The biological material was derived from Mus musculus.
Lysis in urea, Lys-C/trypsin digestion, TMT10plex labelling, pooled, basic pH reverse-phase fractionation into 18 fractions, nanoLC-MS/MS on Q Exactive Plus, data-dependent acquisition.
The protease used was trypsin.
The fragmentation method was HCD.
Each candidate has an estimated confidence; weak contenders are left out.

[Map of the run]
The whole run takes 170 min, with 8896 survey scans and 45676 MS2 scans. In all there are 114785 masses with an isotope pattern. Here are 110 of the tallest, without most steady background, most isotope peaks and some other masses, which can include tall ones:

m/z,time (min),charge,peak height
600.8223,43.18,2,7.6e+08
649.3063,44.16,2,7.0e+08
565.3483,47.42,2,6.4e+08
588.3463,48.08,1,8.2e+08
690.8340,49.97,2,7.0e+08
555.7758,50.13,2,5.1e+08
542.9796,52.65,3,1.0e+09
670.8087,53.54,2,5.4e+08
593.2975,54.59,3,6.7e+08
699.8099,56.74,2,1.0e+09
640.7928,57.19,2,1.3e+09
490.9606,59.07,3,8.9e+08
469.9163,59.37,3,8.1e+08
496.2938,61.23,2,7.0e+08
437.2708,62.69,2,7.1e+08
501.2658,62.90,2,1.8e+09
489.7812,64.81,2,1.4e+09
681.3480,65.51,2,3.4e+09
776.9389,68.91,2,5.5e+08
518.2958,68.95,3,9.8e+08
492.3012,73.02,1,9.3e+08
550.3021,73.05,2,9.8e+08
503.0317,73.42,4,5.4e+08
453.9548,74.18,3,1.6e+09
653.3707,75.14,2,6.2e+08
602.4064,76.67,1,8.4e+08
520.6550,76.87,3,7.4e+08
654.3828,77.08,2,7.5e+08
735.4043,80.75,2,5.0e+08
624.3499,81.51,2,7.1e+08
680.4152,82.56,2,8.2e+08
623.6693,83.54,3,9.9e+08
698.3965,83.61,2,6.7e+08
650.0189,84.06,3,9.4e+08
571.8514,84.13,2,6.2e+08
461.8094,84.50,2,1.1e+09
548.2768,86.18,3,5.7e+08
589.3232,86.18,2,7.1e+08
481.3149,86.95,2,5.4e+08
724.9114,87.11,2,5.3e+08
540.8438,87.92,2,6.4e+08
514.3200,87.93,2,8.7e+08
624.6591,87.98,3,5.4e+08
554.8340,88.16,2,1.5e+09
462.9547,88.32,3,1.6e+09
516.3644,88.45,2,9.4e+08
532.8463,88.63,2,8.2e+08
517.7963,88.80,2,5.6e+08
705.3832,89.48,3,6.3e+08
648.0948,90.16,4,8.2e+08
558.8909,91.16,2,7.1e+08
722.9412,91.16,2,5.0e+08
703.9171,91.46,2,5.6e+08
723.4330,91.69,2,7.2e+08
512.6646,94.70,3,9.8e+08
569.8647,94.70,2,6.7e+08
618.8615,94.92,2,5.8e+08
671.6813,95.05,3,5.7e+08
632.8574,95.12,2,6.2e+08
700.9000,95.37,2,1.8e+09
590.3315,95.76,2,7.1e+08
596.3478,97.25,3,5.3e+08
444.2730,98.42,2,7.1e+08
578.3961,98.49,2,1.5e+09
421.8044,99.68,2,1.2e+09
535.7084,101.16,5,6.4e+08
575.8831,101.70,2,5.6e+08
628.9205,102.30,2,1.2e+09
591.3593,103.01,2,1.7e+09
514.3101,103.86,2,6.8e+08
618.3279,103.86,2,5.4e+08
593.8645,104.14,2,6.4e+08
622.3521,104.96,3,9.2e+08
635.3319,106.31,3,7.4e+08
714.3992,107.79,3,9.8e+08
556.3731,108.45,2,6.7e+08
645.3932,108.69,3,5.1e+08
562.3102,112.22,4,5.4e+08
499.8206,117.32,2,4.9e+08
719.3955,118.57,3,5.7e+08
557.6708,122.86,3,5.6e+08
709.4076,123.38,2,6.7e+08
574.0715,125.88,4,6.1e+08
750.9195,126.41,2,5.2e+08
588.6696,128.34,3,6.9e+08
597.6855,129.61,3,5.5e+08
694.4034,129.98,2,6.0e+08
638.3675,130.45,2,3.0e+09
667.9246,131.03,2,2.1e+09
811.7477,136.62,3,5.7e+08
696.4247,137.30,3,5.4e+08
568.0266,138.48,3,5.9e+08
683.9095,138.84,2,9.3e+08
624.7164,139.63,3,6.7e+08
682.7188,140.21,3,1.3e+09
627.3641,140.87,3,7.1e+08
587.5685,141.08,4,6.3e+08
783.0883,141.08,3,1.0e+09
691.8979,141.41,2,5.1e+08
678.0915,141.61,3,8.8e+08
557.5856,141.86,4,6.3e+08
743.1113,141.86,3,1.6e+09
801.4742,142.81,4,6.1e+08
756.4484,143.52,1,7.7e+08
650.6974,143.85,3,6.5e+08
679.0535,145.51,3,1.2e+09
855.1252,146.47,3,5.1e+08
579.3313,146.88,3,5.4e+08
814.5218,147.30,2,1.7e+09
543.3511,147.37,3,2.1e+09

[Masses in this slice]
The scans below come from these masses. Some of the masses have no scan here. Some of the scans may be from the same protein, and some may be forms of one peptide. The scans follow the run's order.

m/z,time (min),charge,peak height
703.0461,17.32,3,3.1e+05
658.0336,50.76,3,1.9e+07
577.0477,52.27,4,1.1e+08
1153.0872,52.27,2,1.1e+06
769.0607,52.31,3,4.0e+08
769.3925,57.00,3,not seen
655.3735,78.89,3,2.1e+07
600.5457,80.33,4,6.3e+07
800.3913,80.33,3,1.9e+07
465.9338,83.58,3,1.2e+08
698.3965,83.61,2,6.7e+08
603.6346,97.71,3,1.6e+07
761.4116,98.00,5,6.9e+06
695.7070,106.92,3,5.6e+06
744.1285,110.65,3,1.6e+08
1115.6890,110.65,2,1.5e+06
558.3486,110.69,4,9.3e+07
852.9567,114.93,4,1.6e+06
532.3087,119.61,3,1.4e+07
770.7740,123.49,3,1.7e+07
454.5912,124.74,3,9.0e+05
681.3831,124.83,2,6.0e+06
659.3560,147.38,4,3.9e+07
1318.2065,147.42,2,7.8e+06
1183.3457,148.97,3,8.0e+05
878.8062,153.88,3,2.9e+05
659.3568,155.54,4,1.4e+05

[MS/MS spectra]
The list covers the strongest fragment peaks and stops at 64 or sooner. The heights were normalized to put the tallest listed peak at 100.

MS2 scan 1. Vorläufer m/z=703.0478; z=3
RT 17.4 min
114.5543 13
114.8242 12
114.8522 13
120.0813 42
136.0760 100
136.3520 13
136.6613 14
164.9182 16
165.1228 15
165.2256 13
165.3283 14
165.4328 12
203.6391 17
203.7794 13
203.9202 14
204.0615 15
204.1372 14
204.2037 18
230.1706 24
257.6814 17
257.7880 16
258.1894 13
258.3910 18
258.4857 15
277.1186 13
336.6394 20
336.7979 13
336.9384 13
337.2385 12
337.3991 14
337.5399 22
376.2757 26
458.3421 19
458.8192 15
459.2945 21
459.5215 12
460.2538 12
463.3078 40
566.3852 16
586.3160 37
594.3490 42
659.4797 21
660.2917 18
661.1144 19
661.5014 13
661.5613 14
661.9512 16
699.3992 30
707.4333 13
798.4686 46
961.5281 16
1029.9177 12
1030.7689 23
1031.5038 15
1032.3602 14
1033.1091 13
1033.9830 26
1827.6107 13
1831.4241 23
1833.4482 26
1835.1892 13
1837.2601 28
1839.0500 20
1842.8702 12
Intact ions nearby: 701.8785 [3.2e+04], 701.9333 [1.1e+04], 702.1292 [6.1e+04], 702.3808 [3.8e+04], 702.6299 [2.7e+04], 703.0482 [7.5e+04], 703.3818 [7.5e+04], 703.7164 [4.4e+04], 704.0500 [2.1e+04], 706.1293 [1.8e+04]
Candidates: {"(tmt)-ANGNLVYFEYIMSK(tmt)": "confident, 99%"}
Protein: Prolyl 4-hydroxylase subunit alpha-1 (P4ha1, Q60715)
Annotation: 136.0760 -> immonium Y | 798.4686 -> b6 | 120.0813 -> immonium F | 594.3490 -> y3 | 463.3078 -> y2 | 586.3160 -> b4 | 699.3992 -> b5 | 376.2757 -> y1 | 230.1706 -> intact tag | 961.5281 -> b7 | 707.4333 -> y4

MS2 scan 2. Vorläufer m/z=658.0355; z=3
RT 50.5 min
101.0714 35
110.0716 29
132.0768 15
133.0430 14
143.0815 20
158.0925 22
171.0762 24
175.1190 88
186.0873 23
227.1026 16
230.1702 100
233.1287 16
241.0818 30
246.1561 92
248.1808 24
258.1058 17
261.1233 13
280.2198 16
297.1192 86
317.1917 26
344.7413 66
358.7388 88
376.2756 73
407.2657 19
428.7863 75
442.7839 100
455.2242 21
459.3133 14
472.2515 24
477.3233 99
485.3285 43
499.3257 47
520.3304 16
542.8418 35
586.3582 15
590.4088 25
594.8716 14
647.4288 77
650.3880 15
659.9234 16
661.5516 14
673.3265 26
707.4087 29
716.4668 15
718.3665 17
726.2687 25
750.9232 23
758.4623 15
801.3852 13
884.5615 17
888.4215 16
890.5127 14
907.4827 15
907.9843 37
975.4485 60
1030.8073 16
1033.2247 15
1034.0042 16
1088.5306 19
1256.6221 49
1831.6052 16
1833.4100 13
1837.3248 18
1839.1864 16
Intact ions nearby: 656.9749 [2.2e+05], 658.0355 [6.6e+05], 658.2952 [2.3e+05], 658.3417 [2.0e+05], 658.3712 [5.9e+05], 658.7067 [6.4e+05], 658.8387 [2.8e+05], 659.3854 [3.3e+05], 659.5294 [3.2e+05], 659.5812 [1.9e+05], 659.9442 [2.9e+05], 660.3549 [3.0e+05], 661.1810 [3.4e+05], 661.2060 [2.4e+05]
Candidates: {"(tmt)-K(tmt)EPAISSQNSPEAR": "confident, 99%"}
Protein: Transcription elongation factor A protein 1 (Tcea1, P10711)
Annotation: 230.1702 -> intact tag | 442.7839 -> b4^2 | 246.1561 -> y2 | 358.7388 -> b2^2 | 175.1190 -> y1 | 975.4485 -> y9 | 1256.6221 -> y12 | 499.3257 -> b5^2 | 101.0714 -> immonium Q | 542.8418 -> b6^2 | 707.4087 -> b9^2 | 673.3265 -> y6 | 472.2515 -> y4 | 750.9232 -> b10^2 | 158.0925 -> y1-NH3 | 455.2242 -> y4-NH3 | 1088.5306 -> y10 | 407.2657 -> b3^2 | 884.5615 -> b4 | 888.4215 -> y8 | 586.3582 -> b7^2 | 716.4668 -> b2 | 650.3880 -> b8^2 | 801.3852 -> y7

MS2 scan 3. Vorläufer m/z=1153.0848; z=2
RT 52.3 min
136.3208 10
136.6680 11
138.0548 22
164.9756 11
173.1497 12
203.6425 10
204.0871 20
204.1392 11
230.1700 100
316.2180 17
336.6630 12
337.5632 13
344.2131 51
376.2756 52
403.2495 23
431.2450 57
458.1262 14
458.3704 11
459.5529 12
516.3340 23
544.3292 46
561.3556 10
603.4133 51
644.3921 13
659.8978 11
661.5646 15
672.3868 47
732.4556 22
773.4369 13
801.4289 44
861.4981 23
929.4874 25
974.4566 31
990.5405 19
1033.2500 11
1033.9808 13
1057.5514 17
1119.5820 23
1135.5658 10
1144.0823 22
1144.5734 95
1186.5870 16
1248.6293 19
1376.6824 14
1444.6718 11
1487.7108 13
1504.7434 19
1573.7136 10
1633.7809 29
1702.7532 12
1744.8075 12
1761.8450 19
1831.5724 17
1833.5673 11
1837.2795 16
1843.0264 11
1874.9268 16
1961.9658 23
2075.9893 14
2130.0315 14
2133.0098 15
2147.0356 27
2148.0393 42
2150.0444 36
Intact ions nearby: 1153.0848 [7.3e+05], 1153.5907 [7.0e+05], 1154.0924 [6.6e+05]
Candidates: {"(tmt)-NSLQEQQEEEEEARK(tmt)": "confident, 99%"}
Protein: Myosin-10 (Myh10, Q61879)
Annotation: 230.1700 -> intact tag | 1144.5734 -> p-NH3^2 | 431.2450 -> b2 | 376.2756 -> y1 | 344.2131 -> b1 | 603.4133 -> y3 | 672.3868 -> b4 | 544.3292 -> b3 | 801.4289 -> b5 | 1633.7809 -> y11 | 929.4874 -> b6 | 516.3340 -> a3 | 861.4981 -> y5 | 403.2495 -> a2 | 1961.9658 -> y14 | 1119.5820 -> y7 | 732.4556 -> y4 | 1144.0823 -> p-H2O^2 | 1248.6293 -> y8 | 1504.7434 -> y10 | 990.5405 -> y6 | 1761.8450 -> y12 | 1057.5514 -> b7 | 316.2180 -> a1 | 1186.5870 -> b8 | 1874.9268 -> y13 | 1376.6824 -> y9 | 773.4369 -> a5 | 644.3921 -> a4 | 1487.7108 -> y10-NH3 | 1702.7532 -> b12 | 1744.8075 -> y12-NH3 | 1444.6718 -> b10 | 1573.7136 -> b11

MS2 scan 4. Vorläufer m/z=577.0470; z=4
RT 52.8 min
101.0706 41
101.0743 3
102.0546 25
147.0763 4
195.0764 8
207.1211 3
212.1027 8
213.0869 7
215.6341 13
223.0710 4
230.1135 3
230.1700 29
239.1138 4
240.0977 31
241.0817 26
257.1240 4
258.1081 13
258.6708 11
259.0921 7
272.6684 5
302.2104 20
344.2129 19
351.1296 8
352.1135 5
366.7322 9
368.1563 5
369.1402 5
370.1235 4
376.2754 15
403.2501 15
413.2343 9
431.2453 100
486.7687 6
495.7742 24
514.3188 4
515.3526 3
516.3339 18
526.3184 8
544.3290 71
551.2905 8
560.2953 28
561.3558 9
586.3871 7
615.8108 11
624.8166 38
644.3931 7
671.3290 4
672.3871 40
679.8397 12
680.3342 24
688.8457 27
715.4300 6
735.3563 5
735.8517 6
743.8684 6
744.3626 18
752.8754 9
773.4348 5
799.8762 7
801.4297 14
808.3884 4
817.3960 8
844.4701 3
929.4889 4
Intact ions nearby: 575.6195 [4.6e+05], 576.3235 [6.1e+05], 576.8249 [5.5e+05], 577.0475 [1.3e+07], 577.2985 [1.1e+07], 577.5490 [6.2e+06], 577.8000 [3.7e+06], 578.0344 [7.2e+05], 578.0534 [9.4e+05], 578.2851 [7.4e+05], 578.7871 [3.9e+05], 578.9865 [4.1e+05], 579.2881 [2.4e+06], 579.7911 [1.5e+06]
Same neutral mass as scan 3, at another charge. Shared peaks include that scan's b1, b2, b3, b4, b5, b6 and y1.
Candidates: {"(tmt)-NSLQEQQEEEEEARK(tmt)": "confident, 99%"}
Protein: Myosin-10 (Myh10, Q61879)
Annotation: 431.2453 -> b2 | 544.3290 -> b3 | 101.0706 -> immonium Q | 672.3871 -> b4 | 624.8166 -> y8^2 | 240.0977 -> internal QE-H2O | 230.1700 -> intact tag | 560.2953 -> y7^2 | 688.8457 -> y9^2 | 241.0817 -> internal EE-H2O | 102.0546 -> immonium E | 495.7742 -> y6^2 | 680.3342 -> y9-NH3^2 | 302.2104 -> y3^2 | 344.2129 -> b1 | 744.3626 -> y10-NH3^2 | 516.3339 -> a3 | 376.2754 -> y1 | 403.2501 -> a2 | 801.4297 -> b5 | 258.1081 -> internal QE | 679.8397 -> y9-H2O^2 | 615.8108 -> y8-H2O^2 | 413.2343 -> b2-H2O | 366.7322 -> y4^2 | 752.8754 -> y10^2 | 551.2905 -> y7-H2O^2 | 817.3960 -> y11^2 | 526.3184 -> b3-H2O | 644.3931 -> a4 | 586.3871 -> y3-NH3 | 259.0921 -> internal EE | 743.8684 -> y10-H2O^2 | 486.7687 -> y6-H2O^2 | 715.4300 -> y4-NH3 | 773.4348 -> a5 | 808.3884 -> y11-H2O^2 | 929.4889 -> b6 | 257.1240 -> internal QQ | 515.3526 -> y2-NH3 | 844.4701 -> y5-NH3 | 230.1135 -> internal QE-CO

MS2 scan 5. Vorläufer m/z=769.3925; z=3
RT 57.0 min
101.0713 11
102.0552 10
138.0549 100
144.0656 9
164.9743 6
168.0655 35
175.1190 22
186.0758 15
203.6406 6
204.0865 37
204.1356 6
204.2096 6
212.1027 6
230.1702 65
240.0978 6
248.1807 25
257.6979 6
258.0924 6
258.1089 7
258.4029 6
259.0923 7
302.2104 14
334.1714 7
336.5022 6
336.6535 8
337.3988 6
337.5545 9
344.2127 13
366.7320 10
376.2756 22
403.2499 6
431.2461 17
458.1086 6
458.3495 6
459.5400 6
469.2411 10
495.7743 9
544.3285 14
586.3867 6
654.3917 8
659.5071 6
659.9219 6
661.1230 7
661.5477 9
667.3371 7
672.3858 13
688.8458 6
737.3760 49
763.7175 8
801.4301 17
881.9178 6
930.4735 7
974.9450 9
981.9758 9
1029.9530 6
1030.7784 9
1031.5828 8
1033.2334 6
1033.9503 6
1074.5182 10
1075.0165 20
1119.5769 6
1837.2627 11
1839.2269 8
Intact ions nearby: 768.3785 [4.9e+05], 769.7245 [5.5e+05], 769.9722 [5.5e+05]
Against scan 4, the neutral mass is about 1.00 Da heavier. Recurring here: that scan's b3, b4, b5, y1, y3^2, y4^2, y6^2 and y9^2. Moved by the same mass: that scan's b6 to 930.4735.
Candidates: {"(tmt)-NSLQEQ(deam)QEEEEEARK(tmt)": "leaning, 80%", "(tmt)-NSLQEQQEEEEEARK(tmt) via the M+1 peak": "doubtful, 10%"}
Protein: Myosin-10 (Myh10, Q61879)
Annotation (first sequence): 230.1702 -> intact tag | 376.2756 -> y1 | 431.2461 -> b2 | 801.4301 -> b5 | 544.3285 -> b3 | 302.2104 -> y3^2 | 344.2127 -> b1 | 672.3858 -> b4 | 101.0713 -> immonium Q | 366.7320 -> y4^2 | 102.0552 -> immonium E | 495.7743 -> y6^2 | 981.9758 -> y14^2 | 763.7175 -> p-NH3^3 | 930.4735 -> b6 | 881.9178 -> y12^2 | 586.3867 -> y3-NH3 | 403.2499 -> a2 | 688.8458 -> y9^2 | 1119.5769 -> y7

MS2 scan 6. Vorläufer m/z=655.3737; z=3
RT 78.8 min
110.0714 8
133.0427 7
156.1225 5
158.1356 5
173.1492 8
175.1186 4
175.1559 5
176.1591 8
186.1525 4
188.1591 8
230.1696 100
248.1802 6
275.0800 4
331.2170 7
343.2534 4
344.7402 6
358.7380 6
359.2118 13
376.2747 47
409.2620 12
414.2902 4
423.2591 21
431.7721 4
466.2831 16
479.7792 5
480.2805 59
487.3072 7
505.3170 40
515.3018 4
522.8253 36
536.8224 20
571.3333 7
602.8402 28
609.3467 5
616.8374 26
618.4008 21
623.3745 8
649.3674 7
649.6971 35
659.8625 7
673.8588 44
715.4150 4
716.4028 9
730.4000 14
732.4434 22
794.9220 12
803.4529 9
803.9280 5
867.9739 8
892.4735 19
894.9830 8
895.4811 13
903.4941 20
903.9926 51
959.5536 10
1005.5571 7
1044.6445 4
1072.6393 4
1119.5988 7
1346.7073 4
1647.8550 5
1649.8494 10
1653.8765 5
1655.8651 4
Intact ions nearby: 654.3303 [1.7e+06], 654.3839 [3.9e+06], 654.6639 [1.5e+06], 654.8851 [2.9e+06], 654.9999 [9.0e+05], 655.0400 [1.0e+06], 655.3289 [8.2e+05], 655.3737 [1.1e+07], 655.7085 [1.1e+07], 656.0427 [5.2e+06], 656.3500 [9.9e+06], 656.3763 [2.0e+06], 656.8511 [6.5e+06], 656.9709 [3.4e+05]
Candidates: {"(tmt)-EK(tmt)ENLC(cam)NLEK(tmt)": "confident, 99%"}
Protein: Pleckstrin homology-like domain family B member 2 (Phldb2, Q8K1N2)
Annotation: 230.1696 -> intact tag | 480.2805 -> b4^2 | 376.2747 -> y1 | 673.8588 -> b7^2 | 505.3170 -> y2 | 649.6971 -> p-NH3^3 | 616.8374 -> b6^2 | 732.4434 -> y4 | 618.4008 -> y3 | 423.2591 -> b3^2 | 536.8224 -> b5^2 | 892.4735 -> y5 | 730.4000 -> b8^2 | 359.2118 -> b1 | 794.9220 -> b9^2 | 959.5536 -> b4 | 803.4529 -> y9^2 | 331.2170 -> a1 | 1005.5571 -> y6 | 133.0427 -> immonium C(cam) | 649.3674 -> p-H2O^3 | 487.3072 -> y2-H2O | 1119.5988 -> y7 | 358.7380 -> b2^2 | 1346.7073 -> b7 | 275.0800 -> internal C(cam)N | 715.4150 -> y4-NH3 | 1072.6393 -> b5 | 1044.6445 -> a5

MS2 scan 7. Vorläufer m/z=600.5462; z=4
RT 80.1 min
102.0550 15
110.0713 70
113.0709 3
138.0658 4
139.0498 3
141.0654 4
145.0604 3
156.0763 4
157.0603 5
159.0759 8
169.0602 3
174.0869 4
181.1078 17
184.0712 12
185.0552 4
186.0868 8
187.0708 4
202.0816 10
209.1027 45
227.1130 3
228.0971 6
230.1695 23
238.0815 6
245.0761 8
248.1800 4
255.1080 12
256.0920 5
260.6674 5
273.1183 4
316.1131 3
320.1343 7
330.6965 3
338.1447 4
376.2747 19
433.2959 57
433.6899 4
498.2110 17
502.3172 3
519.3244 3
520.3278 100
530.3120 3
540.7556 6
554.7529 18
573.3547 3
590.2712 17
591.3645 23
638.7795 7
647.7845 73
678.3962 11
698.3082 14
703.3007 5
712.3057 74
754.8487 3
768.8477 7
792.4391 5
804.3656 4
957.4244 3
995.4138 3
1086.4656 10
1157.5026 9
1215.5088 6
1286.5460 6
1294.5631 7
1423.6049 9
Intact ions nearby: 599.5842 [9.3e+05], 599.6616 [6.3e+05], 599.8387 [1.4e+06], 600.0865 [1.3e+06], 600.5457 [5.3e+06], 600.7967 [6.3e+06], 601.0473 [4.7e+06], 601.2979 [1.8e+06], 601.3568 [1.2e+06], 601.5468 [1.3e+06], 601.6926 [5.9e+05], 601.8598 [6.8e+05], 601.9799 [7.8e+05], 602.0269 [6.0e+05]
Candidates: {"HAEQERDELADEIANSASGK(tmt)": "confident, 99%"}
Protein: Myosin-10 (Myh10, Q61879)
Annotation: 520.3278 -> y3 | 712.3057 -> b12^2 | 647.7845 -> b11^2 | 110.0713 -> immonium H | 433.2959 -> y2 | 209.1027 -> b2 | 591.3645 -> y4 | 230.1695 -> intact tag | 376.2747 -> y1 | 554.7529 -> b9^2 | 590.2712 -> b10^2 | 498.2110 -> b8^2 | 181.1078 -> a2 | 102.0550 -> immonium E | 255.1080 -> internal ANS-H2O | 184.0712 -> internal NS-H2O | 678.3962 -> y5 | 202.0816 -> internal NS | 1423.6049 -> b12 | 159.0759 -> internal SA | 186.0868 -> internal AN | 245.0761 -> internal DE | 320.1343 -> b3-H2O | 1294.5631 -> b11 | 768.8477 -> b13^2 | 638.7795 -> b11-H2O^2 | 703.3007 -> b12-H2O^2 | 792.4391 -> y6 | 260.6674 -> y3^2 | 174.0869 -> internal NS-CO | 273.1183 -> internal ANS | 433.6899 -> b7^2 | 141.0654 -> internal SA-H2O | 187.0708 -> internal AD | 338.1447 -> b3 | 804.3656 -> b14^2 | 330.6965 -> y5-H2O^2 | 995.4138 -> b8 | 573.3547 -> y4-H2O | 145.0604 -> internal SG | 502.3172 -> y3-H2O | 316.1131 -> internal ADE

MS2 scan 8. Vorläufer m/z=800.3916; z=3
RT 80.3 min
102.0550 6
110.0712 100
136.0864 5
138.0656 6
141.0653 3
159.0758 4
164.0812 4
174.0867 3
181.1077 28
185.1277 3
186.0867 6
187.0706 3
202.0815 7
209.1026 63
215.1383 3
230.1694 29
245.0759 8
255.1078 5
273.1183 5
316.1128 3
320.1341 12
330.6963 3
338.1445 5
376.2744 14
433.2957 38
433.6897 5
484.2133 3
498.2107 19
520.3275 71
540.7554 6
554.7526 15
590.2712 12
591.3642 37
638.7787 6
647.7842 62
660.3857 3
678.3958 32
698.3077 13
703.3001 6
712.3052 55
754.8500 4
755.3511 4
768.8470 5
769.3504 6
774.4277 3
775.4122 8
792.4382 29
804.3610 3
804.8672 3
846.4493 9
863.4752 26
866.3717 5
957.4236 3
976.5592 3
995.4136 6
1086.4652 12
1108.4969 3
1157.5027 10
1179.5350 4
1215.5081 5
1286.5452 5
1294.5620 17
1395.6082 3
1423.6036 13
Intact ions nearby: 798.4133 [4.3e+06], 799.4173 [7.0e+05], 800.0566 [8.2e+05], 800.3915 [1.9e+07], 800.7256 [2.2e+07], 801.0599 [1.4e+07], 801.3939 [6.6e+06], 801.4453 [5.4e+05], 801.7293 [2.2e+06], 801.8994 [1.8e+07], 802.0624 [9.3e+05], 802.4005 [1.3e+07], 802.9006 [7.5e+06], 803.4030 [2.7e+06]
The same neutral mass as scan 7, in a different charge state and at about the same time. Recurring here: scan 7's b13^2, b14^2, y1, y2, y3, y4, y5 and y6.
Candidates: {"HAEQERDELADEIANSASGK(tmt)": "confident, 99%"}
Protein: Myosin-10 (Myh10, Q61879)
Annotation: 110.0712 -> immonium H | 520.3275 -> y3 | 209.1026 -> b2 | 647.7842 -> b11^2 | 712.3052 -> b12^2 | 433.2957 -> y2 | 591.3642 -> y4 | 678.3958 -> y5 | 792.4382 -> y6 | 230.1694 -> intact tag | 181.1077 -> a2 | 863.4752 -> y7 | 498.2107 -> b8^2 | 1294.5620 -> b11 | 554.7526 -> b9^2 | 376.2744 -> y1 | 1423.6036 -> b12 | 590.2712 -> b10^2 | 320.1341 -> b3-H2O | 846.4493 -> y7-NH3 | 245.0759 -> internal DE | 775.4122 -> y6-NH3 | 202.0815 -> internal NS | 769.3504 -> b13^2+i | 638.7787 -> b11-H2O^2 | 703.3001 -> b12-H2O^2 | 995.4136 -> b8 | 102.0550 -> immonium E | 186.0867 -> internal AN | 255.1078 -> internal ANS-H2O | 768.8470 -> b13^2 | 273.1183 -> internal ANS | 866.3717 -> b7 | 338.1445 -> b3 | 433.6897 -> b7^2 | 159.0758 -> internal SA | 1179.5350 -> b10 | 804.8672 -> b14^2+i | 187.0706 -> internal AD | 316.1128 -> internal ADE | 804.3610 -> b14^2 | 976.5592 -> y8 | 660.3857 -> y5-H2O | 330.6963 -> y5-H2O^2 | 1108.4969 -> b9 | 185.1277 -> internal LA | 774.4277 -> y6-H2O | 1395.6082 -> a12 | 141.0653 -> internal SA-H2O | 174.0867 -> internal NS-CO

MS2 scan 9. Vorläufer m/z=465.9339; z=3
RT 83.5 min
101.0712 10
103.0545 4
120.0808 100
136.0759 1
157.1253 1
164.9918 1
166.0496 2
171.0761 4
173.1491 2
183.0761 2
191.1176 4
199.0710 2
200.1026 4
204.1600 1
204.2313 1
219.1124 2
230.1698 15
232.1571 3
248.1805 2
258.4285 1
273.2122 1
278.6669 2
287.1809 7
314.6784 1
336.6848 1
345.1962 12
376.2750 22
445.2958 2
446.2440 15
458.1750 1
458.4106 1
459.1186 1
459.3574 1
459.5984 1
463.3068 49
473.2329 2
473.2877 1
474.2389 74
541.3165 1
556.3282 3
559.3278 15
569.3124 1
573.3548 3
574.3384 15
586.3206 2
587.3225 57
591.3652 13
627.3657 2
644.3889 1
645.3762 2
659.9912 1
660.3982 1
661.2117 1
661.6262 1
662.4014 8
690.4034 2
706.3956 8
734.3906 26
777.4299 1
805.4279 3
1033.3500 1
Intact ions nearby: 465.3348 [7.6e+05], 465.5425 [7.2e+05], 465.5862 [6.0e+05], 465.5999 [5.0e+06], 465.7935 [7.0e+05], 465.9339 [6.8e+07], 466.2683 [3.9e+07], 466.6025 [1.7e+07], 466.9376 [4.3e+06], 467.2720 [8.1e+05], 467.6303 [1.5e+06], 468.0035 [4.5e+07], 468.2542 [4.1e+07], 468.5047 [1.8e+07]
Candidates: {"(tmt)-DEIFAQSK(tmt)": "confident, 99%"}
Protein: Myosin-10 (Myh10, Q61879)
Annotation: 120.0808 -> immonium F | 474.2389 -> b2 | 587.3225 -> b3 | 463.3068 -> y2 | 734.3906 -> b4 | 376.2750 -> y1 | 446.2440 -> a2 | 230.1698 -> intact tag | 574.3384 -> y3-NH3 | 559.3278 -> a3 | 591.3652 -> y3 | 345.1962 -> b1 | 101.0712 -> immonium Q | 706.3956 -> a4 | 662.4014 -> y4 | 287.1809 -> y3-H2O^2 | 191.1176 -> internal FA-CO | 200.1026 -> internal AQ | 232.1571 -> y2^2 | 805.4279 -> b5 | 573.3548 -> y3-H2O | 645.3762 -> y4-NH3 | 445.2958 -> y2-H2O | 219.1124 -> internal FA | 777.4299 -> a5 | 569.3124 -> b3-H2O | 644.3889 -> y4-H2O

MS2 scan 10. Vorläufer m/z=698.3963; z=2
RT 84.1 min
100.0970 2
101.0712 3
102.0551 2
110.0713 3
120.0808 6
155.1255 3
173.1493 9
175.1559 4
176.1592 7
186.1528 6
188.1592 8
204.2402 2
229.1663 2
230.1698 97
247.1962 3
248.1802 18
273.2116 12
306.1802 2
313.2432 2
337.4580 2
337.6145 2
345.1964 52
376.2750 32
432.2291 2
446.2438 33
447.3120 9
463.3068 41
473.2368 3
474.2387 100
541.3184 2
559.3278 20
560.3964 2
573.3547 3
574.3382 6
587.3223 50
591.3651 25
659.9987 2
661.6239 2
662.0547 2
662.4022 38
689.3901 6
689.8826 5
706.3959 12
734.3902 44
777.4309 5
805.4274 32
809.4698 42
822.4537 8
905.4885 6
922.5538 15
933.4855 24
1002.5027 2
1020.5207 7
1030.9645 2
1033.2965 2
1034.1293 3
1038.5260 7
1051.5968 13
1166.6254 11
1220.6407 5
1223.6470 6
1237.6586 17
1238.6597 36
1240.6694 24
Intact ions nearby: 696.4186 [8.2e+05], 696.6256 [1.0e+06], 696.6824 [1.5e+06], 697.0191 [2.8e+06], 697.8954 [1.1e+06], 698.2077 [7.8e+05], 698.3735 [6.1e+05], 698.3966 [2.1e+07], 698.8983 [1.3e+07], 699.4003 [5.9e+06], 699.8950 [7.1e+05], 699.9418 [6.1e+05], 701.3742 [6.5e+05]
The same neutral mass as scan 9, at another charge. The peaks in common include that scan's b2, b3, b4, b5, y1, y2, y3 and y4.
Candidates: {"(tmt)-DEIFAQSK(tmt)": "confident, 99%"}
Protein: Myosin-10 (Myh10, Q61879)
Annotation: 474.2387 -> b2 | 230.1698 -> intact tag | 345.1964 -> b1 | 587.3223 -> b3 | 734.3902 -> b4 | 809.4698 -> y5 | 463.3068 -> y2 | 662.4022 -> y4 | 446.2438 -> a2 | 376.2750 -> y1 | 805.4274 -> b5 | 591.3651 -> y3 | 933.4855 -> b6 | 559.3278 -> a3 | 922.5538 -> y6 | 1051.5968 -> y7 | 706.3959 -> a4 | 1020.5207 -> b7 | 574.3382 -> y3-NH3 | 689.3901 -> p-H2O^2 | 905.4885 -> a6 | 120.0808 -> immonium F | 777.4309 -> a5 | 689.8826 -> p-NH3^2 | 573.3547 -> y3-H2O | 101.0712 -> immonium Q | 1002.5027 -> b7-H2O | 102.0551 -> immonium E

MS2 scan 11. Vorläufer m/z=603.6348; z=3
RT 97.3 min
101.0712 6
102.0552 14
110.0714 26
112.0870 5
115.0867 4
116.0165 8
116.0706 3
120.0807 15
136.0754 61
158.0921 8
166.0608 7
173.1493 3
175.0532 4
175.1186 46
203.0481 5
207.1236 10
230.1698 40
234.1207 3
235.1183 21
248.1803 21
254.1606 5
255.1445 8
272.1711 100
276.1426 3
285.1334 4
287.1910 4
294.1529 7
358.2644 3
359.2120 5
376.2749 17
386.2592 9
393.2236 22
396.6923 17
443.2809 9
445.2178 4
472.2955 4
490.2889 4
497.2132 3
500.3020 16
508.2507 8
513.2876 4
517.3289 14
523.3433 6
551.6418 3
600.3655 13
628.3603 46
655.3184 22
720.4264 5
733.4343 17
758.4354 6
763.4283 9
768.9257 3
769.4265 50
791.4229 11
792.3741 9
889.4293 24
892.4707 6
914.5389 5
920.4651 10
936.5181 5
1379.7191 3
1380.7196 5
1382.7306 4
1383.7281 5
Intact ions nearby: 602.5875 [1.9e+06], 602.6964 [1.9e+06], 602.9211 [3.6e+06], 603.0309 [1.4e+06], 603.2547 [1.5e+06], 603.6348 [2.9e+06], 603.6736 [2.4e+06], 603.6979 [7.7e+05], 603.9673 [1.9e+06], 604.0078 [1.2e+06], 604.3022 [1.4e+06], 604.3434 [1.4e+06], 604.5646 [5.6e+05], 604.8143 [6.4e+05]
Candidates: {"(tmt)-GVGGQYEPHFDFAR": "confident, 99%"}
Protein: Prolyl 4-hydroxylase subunit alpha-1 (P4ha1, Q60715)
Annotation: 136.0754 -> immonium Y | 628.3603 -> b5 | 175.1186 -> y1 | 230.1698 -> intact tag | 110.0714 -> immonium H | 889.4293 -> y7 | 393.2236 -> y3 | 655.3184 -> y5 | 235.1183 -> internal PH | 396.6923 -> y6^2 | 500.3020 -> b4 | 120.0807 -> immonium F | 102.0552 -> immonium E | 600.3655 -> a5 | 791.4229 -> b6 | 920.4651 -> b7 | 207.1236 -> internal PH-CO | 386.2592 -> b2 | 443.2809 -> b3 | 792.3741 -> y6 | 763.4283 -> a6 | 508.2507 -> y4 | 158.0921 -> y1-NH3 | 892.4707 -> a7 | 101.0712 -> immonium Q | 112.0870 -> immonium R-NH3 | 287.1910 -> b1 | 285.1334 -> internal HF | 445.2178 -> y7^2 | 358.2644 -> a2 | 497.2132 -> internal PHFD

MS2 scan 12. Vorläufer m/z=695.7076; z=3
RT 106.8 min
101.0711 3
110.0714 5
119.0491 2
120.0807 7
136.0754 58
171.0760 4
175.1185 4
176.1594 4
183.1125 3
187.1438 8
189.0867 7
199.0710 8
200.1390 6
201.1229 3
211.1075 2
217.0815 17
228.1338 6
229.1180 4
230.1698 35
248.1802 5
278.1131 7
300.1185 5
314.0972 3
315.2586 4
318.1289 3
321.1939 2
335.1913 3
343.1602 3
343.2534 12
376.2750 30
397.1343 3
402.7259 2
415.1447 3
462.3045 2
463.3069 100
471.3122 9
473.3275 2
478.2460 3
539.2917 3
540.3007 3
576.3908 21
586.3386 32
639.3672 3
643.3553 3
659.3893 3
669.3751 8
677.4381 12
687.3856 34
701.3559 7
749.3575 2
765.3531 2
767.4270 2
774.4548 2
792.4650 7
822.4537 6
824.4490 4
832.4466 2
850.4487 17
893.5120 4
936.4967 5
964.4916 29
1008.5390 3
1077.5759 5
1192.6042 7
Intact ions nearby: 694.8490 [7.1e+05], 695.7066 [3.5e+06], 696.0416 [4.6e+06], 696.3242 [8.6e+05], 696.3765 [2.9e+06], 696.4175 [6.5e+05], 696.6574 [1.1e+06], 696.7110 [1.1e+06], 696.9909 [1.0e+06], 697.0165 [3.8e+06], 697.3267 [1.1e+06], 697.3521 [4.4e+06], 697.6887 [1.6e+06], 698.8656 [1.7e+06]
Candidates: {"(tmt)-LQDTYNLDTN(deam)TISK(tmt)": "confident, 99%"}
Protein: Prolyl 4-hydroxylase subunit alpha-1 (P4ha1, Q60715)
Annotation: 463.3069 -> y2 | 136.0754 -> immonium Y | 230.1698 -> intact tag | 687.3856 -> b4 | 586.3386 -> b3 | 376.2750 -> y1 | 964.4916 -> b6 | 576.3908 -> y3 | 217.0815 -> internal DT | 850.4487 -> b5 | 677.4381 -> y4 | 343.2534 -> b1 | 471.3122 -> b2 | 199.0710 -> internal DT-H2O | 669.3751 -> b4-H2O | 278.1131 -> internal YN | 189.0867 -> internal DT-CO | 792.4650 -> y5 | 1192.6042 -> b8 | 200.1390 -> internal NL-CO | 228.1338 -> internal NL | 822.4537 -> a5 | 300.1185 -> internal TN(deam)T-H2O | 1077.5759 -> b7 | 936.4967 -> a6 | 315.2586 -> a1 | 229.1180 -> internal LD | 893.5120 -> y6 | 318.1289 -> internal TN(deam)T | 1008.5390 -> y7 | 183.1125 -> internal IS-H2O | 101.0711 -> immonium Q | 201.1229 -> internal IS | 343.1602 -> internal NLD | 659.3893 -> a4 | 832.4466 -> b5-H2O | 774.4548 -> y5-H2O

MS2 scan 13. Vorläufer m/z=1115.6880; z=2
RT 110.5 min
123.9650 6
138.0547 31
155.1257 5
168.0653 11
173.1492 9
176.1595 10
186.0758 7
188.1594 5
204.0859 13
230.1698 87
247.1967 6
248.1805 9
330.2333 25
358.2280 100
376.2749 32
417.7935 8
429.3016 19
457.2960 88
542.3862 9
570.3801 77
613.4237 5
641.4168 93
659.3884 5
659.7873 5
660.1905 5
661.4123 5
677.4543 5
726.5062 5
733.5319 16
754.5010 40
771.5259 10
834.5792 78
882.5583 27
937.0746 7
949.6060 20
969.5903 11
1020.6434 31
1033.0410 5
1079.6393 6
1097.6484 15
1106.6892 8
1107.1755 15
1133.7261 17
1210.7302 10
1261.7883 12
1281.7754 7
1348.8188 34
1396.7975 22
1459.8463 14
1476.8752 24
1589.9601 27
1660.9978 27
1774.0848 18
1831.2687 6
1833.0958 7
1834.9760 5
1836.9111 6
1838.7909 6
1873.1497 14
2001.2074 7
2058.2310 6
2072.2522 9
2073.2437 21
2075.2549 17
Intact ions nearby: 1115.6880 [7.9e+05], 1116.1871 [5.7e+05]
Candidates: {"(tmt)-QVLALQSQLADTK(tmt)K(tmt)": "confident, 99%"}
Protein: Myosin-10 (Myh10, Q61879)
Annotation: 358.2280 -> b1 | 641.4168 -> b4 | 457.2960 -> b2 | 230.1698 -> intact tag | 834.5792 -> y3 | 570.3801 -> b3 | 754.5010 -> b5 | 1348.8188 -> y8 | 376.2749 -> y1 | 1020.6434 -> y5 | 1589.9601 -> y10 | 1660.9978 -> y11 | 882.5583 -> b6 | 330.2333 -> a1 | 1476.8752 -> y9 | 1396.7975 -> b11 | 949.6060 -> y4 | 429.3016 -> a2 | 1774.0848 -> y12 | 1133.7261 -> y6 | 733.5319 -> y2 | 1097.6484 -> b8 | 1107.1755 -> p-NH3^2 | 1459.8463 -> y9-NH3 | 1873.1497 -> y13 | 1261.7883 -> y7 | 969.5903 -> b7 | 1210.7302 -> b9 | 542.3862 -> a3 | 1106.6892 -> p-H2O^2 | 937.0746 -> y13^2 | 1281.7754 -> b10 | 1079.6393 -> b8-H2O | 726.5062 -> a5 | 613.4237 -> a4

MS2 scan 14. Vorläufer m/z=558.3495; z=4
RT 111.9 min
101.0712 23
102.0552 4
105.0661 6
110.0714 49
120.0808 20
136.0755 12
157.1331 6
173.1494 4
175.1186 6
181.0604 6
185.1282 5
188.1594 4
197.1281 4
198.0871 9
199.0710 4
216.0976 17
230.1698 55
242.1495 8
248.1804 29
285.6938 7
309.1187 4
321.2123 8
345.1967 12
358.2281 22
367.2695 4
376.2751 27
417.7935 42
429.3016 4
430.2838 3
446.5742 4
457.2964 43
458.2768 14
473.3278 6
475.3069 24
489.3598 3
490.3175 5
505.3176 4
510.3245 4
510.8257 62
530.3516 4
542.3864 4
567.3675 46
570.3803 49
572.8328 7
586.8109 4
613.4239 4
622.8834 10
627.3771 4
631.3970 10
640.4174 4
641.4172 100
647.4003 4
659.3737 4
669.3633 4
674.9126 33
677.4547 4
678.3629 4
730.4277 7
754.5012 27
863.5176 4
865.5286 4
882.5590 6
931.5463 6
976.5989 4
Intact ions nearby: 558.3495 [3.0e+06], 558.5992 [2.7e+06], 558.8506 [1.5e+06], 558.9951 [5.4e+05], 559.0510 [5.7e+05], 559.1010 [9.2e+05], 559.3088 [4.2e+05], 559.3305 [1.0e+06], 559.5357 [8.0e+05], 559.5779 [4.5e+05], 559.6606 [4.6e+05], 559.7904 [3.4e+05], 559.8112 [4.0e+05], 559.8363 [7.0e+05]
Same neutral mass as scan 13, at another charge. Shared peaks include that scan's b1, b2, b3, b4, b5, b6 and y1.
Candidates: {"(tmt)-QVLALQSQLADTK(tmt)K(tmt)": "confident, 99%"}
Protein: Myosin-10 (Myh10, Q61879)
Annotation: 641.4172 -> b4 | 510.8257 -> y5^2 | 230.1698 -> intact tag | 570.3803 -> b3 | 567.3675 -> y6^2 | 457.2964 -> b2 | 417.7935 -> y3^2 | 674.9126 -> y8^2 | 754.5012 -> b5 | 376.2751 -> y1 | 475.3069 -> y4^2 | 101.0712 -> immonium Q | 358.2281 -> b1 | 216.0976 -> internal QS | 631.3970 -> y7^2 | 622.8834 -> y7-NH3^2 | 198.0871 -> internal QS-H2O | 242.1495 -> internal LQ | 730.4277 -> y9-NH3^2 | 157.1331 -> internal LA-CO | 882.5590 -> b6 | 185.1282 -> internal LA | 367.2695 -> y2^2 | 613.4239 -> a4 | 429.3016 -> a2 | 542.3864 -> a3 | 865.5286 -> b6-NH3

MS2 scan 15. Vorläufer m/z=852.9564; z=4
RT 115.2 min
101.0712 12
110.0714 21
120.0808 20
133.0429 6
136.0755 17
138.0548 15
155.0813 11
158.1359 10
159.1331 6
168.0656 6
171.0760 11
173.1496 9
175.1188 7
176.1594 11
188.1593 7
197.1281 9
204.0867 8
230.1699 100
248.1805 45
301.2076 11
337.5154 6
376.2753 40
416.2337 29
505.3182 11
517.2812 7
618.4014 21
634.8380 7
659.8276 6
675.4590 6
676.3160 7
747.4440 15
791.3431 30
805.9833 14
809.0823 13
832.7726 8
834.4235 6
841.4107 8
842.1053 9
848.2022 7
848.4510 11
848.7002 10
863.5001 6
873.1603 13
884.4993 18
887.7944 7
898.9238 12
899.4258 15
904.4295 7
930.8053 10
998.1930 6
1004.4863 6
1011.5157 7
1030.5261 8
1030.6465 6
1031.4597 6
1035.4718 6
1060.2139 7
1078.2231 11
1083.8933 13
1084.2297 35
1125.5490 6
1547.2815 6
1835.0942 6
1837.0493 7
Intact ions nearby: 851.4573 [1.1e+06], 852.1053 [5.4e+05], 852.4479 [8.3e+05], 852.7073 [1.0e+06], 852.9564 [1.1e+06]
Candidates: {"(tmt)-ADMEDLMSSK(tmt)DDVGK(tmt)NVHELEK(tmt) via the M+2 peak": "confident, 99%"}
Protein: Myosin-10 (Myh10, Q61879)
Annotation: 230.1699 -> intact tag | 376.2753 -> y1 | 791.3431 -> b5 | 416.2337 -> b2 | 110.0714 -> immonium H | 618.4014 -> y3 | 884.4993 -> y5 | 747.4440 -> y4 | 899.4258 -> b12^2+i | 805.9833 -> y10^2 | 898.9238 -> b12^2 | 505.3182 -> y2 | 848.4510 -> p-NH3^4+i | 301.2076 -> b1 | 848.7002 -> p-NH3^4+2i | 841.4107 -> b11^2 | 676.3160 -> b4 | 904.4295 -> b6 | 848.2022 -> p-NH3^4 | 1035.4718 -> b7 | 863.5001 -> y11^2

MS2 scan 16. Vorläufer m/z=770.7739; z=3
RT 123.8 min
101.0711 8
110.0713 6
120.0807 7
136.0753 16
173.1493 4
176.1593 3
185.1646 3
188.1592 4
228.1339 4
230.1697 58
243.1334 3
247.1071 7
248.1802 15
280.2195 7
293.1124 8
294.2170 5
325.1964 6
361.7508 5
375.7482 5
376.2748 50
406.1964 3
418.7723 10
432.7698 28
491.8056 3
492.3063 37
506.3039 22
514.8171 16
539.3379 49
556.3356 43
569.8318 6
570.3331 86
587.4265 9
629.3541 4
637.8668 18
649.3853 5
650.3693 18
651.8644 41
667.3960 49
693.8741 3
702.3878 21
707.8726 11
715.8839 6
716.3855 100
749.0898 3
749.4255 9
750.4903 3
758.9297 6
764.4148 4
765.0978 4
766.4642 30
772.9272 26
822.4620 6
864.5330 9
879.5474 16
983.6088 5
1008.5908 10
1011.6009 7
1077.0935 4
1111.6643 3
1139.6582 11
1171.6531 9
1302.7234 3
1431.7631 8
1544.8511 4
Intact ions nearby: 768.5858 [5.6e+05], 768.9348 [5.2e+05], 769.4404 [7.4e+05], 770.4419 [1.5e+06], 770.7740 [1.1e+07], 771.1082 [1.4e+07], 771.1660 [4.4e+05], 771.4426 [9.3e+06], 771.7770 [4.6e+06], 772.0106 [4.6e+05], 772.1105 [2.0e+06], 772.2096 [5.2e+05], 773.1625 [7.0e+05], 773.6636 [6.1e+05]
Candidates: {"(tmt)-K(tmt)YNFQYELVQYK(tmt)": "confident, 99%"}
Protein: UDP-glucose:glycoprotein glucosyltransferase 1 (Uggt1, Q6P5E4)
Annotation: 716.3855 -> b7^2 | 570.3331 -> b5^2 | 230.1697 -> intact tag | 376.2748 -> y1 | 667.3960 -> y3 | 539.3379 -> y2 | 651.8644 -> b6^2 | 766.4642 -> y4 | 432.7698 -> b3^2 | 772.9272 -> b8^2 | 506.3039 -> b4^2 | 879.5474 -> y5 | 136.0753 -> immonium Y | 707.8726 -> b7-NH3^2 | 1139.6582 -> b5 | 1008.5908 -> y6 | 864.5330 -> b3 | 1171.6531 -> y7 | 587.4265 -> b1 | 101.0711 -> immonium Q | 293.1124 -> internal YE | 1431.7631 -> b7 | 120.0807 -> immonium F | 1011.6009 -> b4 | 822.4620 -> b9^2 | 649.3853 -> y3-H2O | 983.6088 -> a4 | 375.7482 -> b2^2 | 294.2170 -> b1^2 | 765.0978 -> p-NH3^3 | 1544.8511 -> b8 | 228.1339 -> internal VQ | 764.4148 -> b8-NH3^2 | 1302.7234 -> b6 | 243.1334 -> internal EL | 406.1964 -> internal YEL | 1111.6643 -> a5 | 750.4903 -> b2

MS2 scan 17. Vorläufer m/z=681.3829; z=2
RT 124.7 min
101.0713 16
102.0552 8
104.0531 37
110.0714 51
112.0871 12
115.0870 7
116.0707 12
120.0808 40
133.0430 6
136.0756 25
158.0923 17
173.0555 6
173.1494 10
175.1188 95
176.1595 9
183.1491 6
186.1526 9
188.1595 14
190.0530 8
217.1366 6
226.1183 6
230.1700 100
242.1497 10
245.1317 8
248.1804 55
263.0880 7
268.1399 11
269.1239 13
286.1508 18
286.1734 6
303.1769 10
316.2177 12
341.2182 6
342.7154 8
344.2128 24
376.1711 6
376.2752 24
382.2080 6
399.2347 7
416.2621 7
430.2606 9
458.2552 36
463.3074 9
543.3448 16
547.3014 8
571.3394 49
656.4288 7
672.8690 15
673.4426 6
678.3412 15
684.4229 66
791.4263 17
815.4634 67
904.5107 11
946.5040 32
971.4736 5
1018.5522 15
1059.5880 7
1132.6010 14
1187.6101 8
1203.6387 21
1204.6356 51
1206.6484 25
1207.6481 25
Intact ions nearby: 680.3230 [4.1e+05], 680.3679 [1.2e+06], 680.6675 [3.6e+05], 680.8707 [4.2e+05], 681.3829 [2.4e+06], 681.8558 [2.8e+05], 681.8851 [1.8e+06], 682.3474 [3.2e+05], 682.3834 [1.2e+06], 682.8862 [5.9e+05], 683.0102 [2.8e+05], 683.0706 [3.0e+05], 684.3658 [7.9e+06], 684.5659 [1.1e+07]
Candidates: {"(tmt)-NNLIMMLQR": "confident, 99%"}
Protein: Pleckstrin homology-like domain family B member 2 (Phldb2, Q8K1N2)
Annotation: 230.1700 -> intact tag | 175.1188 -> y1 | 815.4634 -> b5 | 684.4229 -> b4 | 571.3394 -> b3 | 104.0531 -> immonium M | 458.2552 -> b2 | 946.5040 -> b6 | 344.2128 -> b1 | 286.1508 -> y2-NH3 | 158.0923 -> y1-NH3 | 791.4263 -> y6 | 101.0713 -> immonium Q | 543.3448 -> a3 | 678.3412 -> y5 | 672.8690 -> p-NH3^2 | 1018.5522 -> y8 | 112.0871 -> immonium R-NH3 | 316.2177 -> a1 | 904.5107 -> y7 | 303.1769 -> y2 | 242.1497 -> internal LQ | 430.2606 -> a2 | 547.3014 -> y4 | 245.1317 -> internal IM | 656.4288 -> a4 | 399.2347 -> y3-NH3 | 416.2621 -> y3 | 1059.5880 -> b7 | 263.0880 -> internal MM | 376.1711 -> internal IMM | 217.1366 -> internal IM-CO | 341.2182 -> internal NLI

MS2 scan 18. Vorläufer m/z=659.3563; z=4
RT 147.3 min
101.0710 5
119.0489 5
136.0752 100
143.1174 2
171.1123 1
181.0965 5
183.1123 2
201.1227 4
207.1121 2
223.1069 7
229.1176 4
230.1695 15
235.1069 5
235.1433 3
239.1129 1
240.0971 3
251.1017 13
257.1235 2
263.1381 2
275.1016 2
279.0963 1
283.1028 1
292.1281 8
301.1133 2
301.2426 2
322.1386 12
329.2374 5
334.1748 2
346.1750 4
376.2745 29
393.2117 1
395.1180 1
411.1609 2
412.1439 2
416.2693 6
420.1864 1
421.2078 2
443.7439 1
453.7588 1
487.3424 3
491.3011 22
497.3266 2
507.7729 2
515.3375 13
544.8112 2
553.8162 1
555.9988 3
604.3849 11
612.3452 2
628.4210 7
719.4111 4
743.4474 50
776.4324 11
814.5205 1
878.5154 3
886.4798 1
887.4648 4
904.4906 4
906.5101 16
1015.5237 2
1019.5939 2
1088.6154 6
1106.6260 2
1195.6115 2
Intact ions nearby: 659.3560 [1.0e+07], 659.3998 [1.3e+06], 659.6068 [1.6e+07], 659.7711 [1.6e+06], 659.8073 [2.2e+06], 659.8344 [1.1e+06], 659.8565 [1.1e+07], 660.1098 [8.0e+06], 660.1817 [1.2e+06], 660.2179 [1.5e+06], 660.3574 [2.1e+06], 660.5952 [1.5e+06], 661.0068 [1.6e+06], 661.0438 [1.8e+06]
Candidates: {"(tmt)-VSVLDYLSYAVYQQGDLDK(tmt)": "confident, 99%"}
Protein: Prolyl 4-hydroxylase subunit alpha-1 (P4ha1, Q60715)
Annotation: 136.0752 -> immonium Y | 743.4474 -> b5 | 376.2745 -> y1 | 491.3011 -> y2 | 906.5101 -> b6 | 230.1695 -> intact tag | 515.3375 -> b3 | 251.1017 -> internal SY | 322.1386 -> internal SYA | 776.4324 -> y5 | 604.3849 -> y3 | 292.1281 -> internal YQ | 223.1069 -> internal SY-CO | 628.4210 -> b4 | 1088.6154 -> b8-H2O | 416.2693 -> b2 | 101.0710 -> immonium Q | 235.1069 -> internal YA | 329.2374 -> b1 | 719.4111 -> y4 | 887.4648 -> y6-NH3 | 201.1227 -> internal LS | 904.4906 -> y6 | 229.1176 -> internal LD | 235.1433 -> internal VY-CO | 487.3424 -> a3 | 878.5154 -> a6 | 143.1174 -> internal AV-CO | 334.1748 -> internal YAV | 1015.5237 -> y7-NH3 | 1019.5939 -> b7 | 207.1121 -> internal YA-CO | 301.2426 -> a1 | 1106.6260 -> b8 | 1195.6115 -> y8 | 421.2078 -> internal SYAV | 257.1235 -> internal QQ | 507.7729 -> y7-H2O^2 | 301.1133 -> internal QGD | 183.1123 -> internal LS-H2O | 263.1381 -> internal VY | 497.3266 -> b3-H2O | 171.1123 -> internal AV | 886.4798 -> y6-H2O | 443.7439 -> y6-H2O^2 | 279.0963 -> internal DY | 420.1864 -> internal YQQ

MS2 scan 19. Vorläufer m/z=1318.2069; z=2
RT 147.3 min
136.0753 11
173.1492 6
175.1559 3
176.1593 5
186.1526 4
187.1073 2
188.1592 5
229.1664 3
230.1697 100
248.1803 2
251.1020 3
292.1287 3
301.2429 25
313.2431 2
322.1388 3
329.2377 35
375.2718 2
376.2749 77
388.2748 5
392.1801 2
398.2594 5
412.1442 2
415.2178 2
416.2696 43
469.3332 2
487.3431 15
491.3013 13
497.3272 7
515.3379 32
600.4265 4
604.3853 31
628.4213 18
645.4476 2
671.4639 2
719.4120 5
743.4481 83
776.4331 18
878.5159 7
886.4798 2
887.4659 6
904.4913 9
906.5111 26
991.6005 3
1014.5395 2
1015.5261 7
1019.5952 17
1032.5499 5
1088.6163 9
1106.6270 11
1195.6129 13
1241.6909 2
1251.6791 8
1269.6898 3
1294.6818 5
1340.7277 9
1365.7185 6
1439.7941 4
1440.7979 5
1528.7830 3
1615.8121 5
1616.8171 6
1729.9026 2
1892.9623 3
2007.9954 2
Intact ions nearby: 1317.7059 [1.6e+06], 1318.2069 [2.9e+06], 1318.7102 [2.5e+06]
Candidates: {"(tmt)-VSVLDYLSYAVYQQGDLDK(tmt) via the M+1 peak": "confident, 99%"}
Protein: Prolyl 4-hydroxylase subunit alpha-1 (P4ha1, Q60715)
Annotation: 230.1697 -> intact tag | 743.4481 -> b5 | 376.2749 -> y1 | 416.2696 -> b2 | 329.2377 -> b1 | 515.3379 -> b3 | 604.3853 -> y3 | 906.5111 -> b6 | 301.2429 -> a1 | 776.4331 -> y5 | 628.4213 -> b4 | 1019.5952 -> b7 | 487.3431 -> a3 | 491.3013 -> y2 | 1195.6129 -> y8 | 1106.6270 -> b8 | 136.0753 -> immonium Y | 1340.7277 -> b10 | 1088.6163 -> b8-H2O | 904.4913 -> y6 | 1251.6791 -> b9-H2O | 497.3272 -> b3-H2O | 878.5159 -> a6 | 1015.5261 -> y7-NH3 | 887.4659 -> y6-NH3 | 1616.8171 -> y12+i | 1365.7185 -> y10 | 1032.5499 -> y7 | 719.4120 -> y4 | 1294.6818 -> y9 | 388.2748 -> a2 | 398.2594 -> b2-H2O | 1440.7979 -> b11+i | 1615.8121 -> y12 | 1439.7941 -> b11 | 600.4265 -> a4 | 1269.6898 -> b9 | 292.1287 -> internal YQ | 322.1388 -> internal SYA | 1528.7830 -> y11 | 991.6005 -> a7 | 251.1020 -> internal SY | 1014.5395 -> y7-H2O | 392.1801 -> internal LDY | 187.1073 -> internal SV | 886.4798 -> y6-H2O | 1241.6909 -> a9 | 415.2178 -> internal SVLD

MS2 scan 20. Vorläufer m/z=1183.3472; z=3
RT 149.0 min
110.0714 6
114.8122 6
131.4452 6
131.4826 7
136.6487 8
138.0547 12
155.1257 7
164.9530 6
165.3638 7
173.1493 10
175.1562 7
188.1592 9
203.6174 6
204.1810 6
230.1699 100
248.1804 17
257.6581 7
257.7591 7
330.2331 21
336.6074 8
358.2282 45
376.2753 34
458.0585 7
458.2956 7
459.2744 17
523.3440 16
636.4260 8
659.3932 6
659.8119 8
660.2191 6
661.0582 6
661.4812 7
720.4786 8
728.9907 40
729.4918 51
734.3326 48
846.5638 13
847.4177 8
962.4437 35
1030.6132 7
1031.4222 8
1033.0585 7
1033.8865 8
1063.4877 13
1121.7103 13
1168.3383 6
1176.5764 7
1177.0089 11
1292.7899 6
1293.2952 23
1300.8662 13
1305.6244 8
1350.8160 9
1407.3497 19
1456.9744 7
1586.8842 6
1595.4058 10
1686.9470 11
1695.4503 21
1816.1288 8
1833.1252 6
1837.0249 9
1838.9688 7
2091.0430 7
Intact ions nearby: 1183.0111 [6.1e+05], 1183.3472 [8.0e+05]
Candidates: {"(tmt)-QTC(cam)DLDTLESLLLTAADRPK(tmt)PLLFK(tmt) via the M+2 peak": "confident, 99%"}
Protein: UDP-glucose:glycoprotein glucosyltransferase 1 (Uggt1, Q6P5E4)
Annotation: 230.1699 -> intact tag | 729.4918 -> y8^2+i | 734.3326 -> b4 | 358.2282 -> b1 | 728.9907 -> y8^2 | 962.4437 -> b6 | 376.2753 -> y1 | 1293.2952 -> y19^2+i | 330.2331 -> a1 | 459.2744 -> b2 | 523.3440 -> y2 | 846.5638 -> y5 | 1063.4877 -> b7 | 1300.8662 -> y7 | 1177.0089 -> p-NH3^3 | 636.4260 -> y3 | 720.4786 -> y8-NH3^2 | 847.4177 -> b5 | 1305.6244 -> b9 | 1176.5764 -> b8 | 1456.9744 -> y8 | 1292.7899 -> y19^2

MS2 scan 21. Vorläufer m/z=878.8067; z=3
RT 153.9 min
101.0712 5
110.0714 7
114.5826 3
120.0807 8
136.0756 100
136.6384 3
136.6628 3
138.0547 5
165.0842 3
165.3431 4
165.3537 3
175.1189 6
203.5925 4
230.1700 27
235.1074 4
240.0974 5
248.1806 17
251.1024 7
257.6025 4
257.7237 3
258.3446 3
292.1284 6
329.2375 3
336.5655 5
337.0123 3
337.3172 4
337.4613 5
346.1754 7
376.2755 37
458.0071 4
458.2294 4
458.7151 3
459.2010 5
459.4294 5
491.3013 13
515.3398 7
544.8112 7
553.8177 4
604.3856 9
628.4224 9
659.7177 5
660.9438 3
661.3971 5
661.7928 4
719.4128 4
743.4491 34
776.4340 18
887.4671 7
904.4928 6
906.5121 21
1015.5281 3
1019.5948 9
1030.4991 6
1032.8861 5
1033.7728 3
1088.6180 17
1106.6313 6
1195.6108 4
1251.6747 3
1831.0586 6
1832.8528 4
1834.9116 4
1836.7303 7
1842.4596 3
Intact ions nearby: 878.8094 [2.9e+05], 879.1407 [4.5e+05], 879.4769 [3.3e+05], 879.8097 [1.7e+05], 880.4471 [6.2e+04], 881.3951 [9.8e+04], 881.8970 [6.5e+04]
The same neutral mass as scan 18, in a different charge state, but 7 min later. The peaks in common include scan 18's b8, y1, y2, y3, y4, y5, y6 and y8.
Candidates: {"(tmt)-VSVLDYLSYAVYQQGDLDK(tmt)": "confident, 99%"}
Protein: Prolyl 4-hydroxylase subunit alpha-1 (P4ha1, Q60715)
Annotation: 136.0756 -> immonium Y | 376.2755 -> y1 | 743.4491 -> b5 | 230.1700 -> intact tag | 906.5121 -> b6 | 776.4340 -> y5 | 1088.6180 -> b8-H2O | 491.3013 -> y2 | 604.3856 -> y3 | 628.4224 -> b4 | 1019.5948 -> b7 | 887.4671 -> y6-NH3 | 515.3398 -> b3 | 251.1024 -> internal SY | 904.4928 -> y6 | 292.1284 -> internal YQ | 1106.6313 -> b8 | 101.0712 -> immonium Q | 1195.6108 -> y8 | 235.1074 -> internal YA | 719.4128 -> y4 | 1251.6747 -> b9-H2O | 329.2375 -> b1 | 1015.5281 -> y7-NH3

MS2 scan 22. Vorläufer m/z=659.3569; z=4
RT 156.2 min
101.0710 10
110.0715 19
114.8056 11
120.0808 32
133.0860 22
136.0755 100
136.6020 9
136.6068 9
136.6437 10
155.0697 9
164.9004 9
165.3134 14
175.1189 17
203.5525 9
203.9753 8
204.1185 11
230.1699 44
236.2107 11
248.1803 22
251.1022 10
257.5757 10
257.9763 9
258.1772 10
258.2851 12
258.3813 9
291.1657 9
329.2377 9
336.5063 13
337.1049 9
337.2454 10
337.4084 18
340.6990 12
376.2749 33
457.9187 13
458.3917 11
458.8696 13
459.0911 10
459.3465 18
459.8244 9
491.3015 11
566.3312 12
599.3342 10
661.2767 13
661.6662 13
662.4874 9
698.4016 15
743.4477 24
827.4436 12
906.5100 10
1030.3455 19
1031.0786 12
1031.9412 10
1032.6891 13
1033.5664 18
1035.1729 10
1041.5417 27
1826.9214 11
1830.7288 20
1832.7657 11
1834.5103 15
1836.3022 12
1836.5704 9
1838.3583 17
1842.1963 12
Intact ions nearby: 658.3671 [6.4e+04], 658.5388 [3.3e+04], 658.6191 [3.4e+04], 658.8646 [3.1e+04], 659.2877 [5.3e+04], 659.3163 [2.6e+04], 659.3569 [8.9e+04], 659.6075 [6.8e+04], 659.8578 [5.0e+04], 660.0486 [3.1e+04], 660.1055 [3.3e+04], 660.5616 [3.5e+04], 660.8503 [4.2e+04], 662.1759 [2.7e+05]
The same neutral mass as scan 21, at another charge, but 2 min later. The peaks in common include that scan's b1, b5, b6, y1 and y2.
Candidates: {"(tmt)-VSVLDYLSYAVYQQGDLDK(tmt)": "fairly confident, 90%"}
Protein: Prolyl 4-hydroxylase subunit alpha-1 (P4ha1, Q60715)
Annotation: 136.0755 -> immonium Y | 230.1699 -> intact tag | 376.2749 -> y1 | 743.4477 -> b5 | 491.3015 -> y2 | 906.5100 -> b6 | 101.0710 -> immonium Q | 329.2377 -> b1

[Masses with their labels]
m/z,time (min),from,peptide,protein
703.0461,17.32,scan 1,(tmt)-ANGNLVYFEYIMSK(tmt),P4ha1
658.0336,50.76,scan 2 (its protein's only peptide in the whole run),(tmt)-K(tmt)EPAISSQNSPEAR,Tcea1 (rests on one peptide)
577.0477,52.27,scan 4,(tmt)-NSLQEQQEEEEEARK(tmt),Myh10
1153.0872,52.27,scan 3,(tmt)-NSLQEQQEEEEEARK(tmt),Myh10
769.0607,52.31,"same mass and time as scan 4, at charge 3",(tmt)-NSLQEQQEEEEEARK(tmt),Myh10
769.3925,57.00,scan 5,(tmt)-NSLQEQ(deam)QEEEEEARK(tmt) (uncertain),Myh10
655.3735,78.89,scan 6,(tmt)-EK(tmt)ENLC(cam)NLEK(tmt),Phldb2
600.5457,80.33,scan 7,HAEQERDELADEIANSASGK(tmt),Myh10
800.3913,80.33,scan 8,HAEQERDELADEIANSASGK(tmt),Myh10
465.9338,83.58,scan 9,(tmt)-DEIFAQSK(tmt),Myh10
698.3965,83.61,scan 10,(tmt)-DEIFAQSK(tmt),Myh10
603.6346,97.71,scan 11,(tmt)-GVGGQYEPHFDFAR,P4ha1
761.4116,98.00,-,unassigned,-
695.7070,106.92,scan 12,(tmt)-LQDTYNLDTN(deam)TISK(tmt),P4ha1
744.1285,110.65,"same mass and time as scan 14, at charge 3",(tmt)-QVLALQSQLADTK(tmt)K(tmt),Myh10
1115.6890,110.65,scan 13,(tmt)-QVLALQSQLADTK(tmt)K(tmt),Myh10
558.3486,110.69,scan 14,(tmt)-QVLALQSQLADTK(tmt)K(tmt),Myh10
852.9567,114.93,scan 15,(tmt)-ADMEDLMSSK(tmt)DDVGK(tmt)NVHELEK(tmt) via the M+2 peak,Myh10
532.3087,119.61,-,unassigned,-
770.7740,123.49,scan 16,(tmt)-K(tmt)YNFQYELVQYK(tmt),Uggt1
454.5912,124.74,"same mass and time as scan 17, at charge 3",(tmt)-NNLIMMLQR,Phldb2
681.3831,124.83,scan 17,(tmt)-NNLIMMLQR,Phldb2
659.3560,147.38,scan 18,(tmt)-VSVLDYLSYAVYQQGDLDK(tmt),P4ha1
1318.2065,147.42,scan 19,(tmt)-VSVLDYLSYAVYQQGDLDK(tmt) via the M+1 peak,P4ha1
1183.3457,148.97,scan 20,(tmt)-QTC(cam)DLDTLESLLLTAADRPK(tmt)PLLFK(tmt) via the M+2 peak,Uggt1
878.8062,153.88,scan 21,(tmt)-VSVLDYLSYAVYQQGDLDK(tmt),P4ha1
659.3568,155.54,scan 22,(tmt)-VSVLDYLSYAVYQQGDLDK(tmt),P4ha1

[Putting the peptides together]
- Scans 1, 11, 12, 18, 19, 21 and 22: 4 peptides of Prolyl 4-hydroxylase subunit alpha-1 (P4ha1, Q60715). These scans cover residues 137-150, 205-223, 241-254 and 421-434 of its 534 residues.
- Scans 3, 4, 5, 7, 8, 9, 10, 13, 14 and 15: 5 peptides of Myosin-10 (Myh10, Q61879). These scans cover residues 1346-1360, 1365-1378, 1511-1532, 1669-1676 and 1705-1724 of its 1976 residues.
- Scans 6 and 17: 2 peptides of Pleckstrin homology-like domain family B member 2 (Phldb2, Q8K1N2). These scans cover residues 787-805 of its 1249 residues.
- Scans 16 and 20: 2 peptides of UDP-glucose:glycoprotein glucosyltransferase 1 (Uggt1, Q6P5E4). These scans cover residues 157-181 and 1309-1320 of its 1551 residues.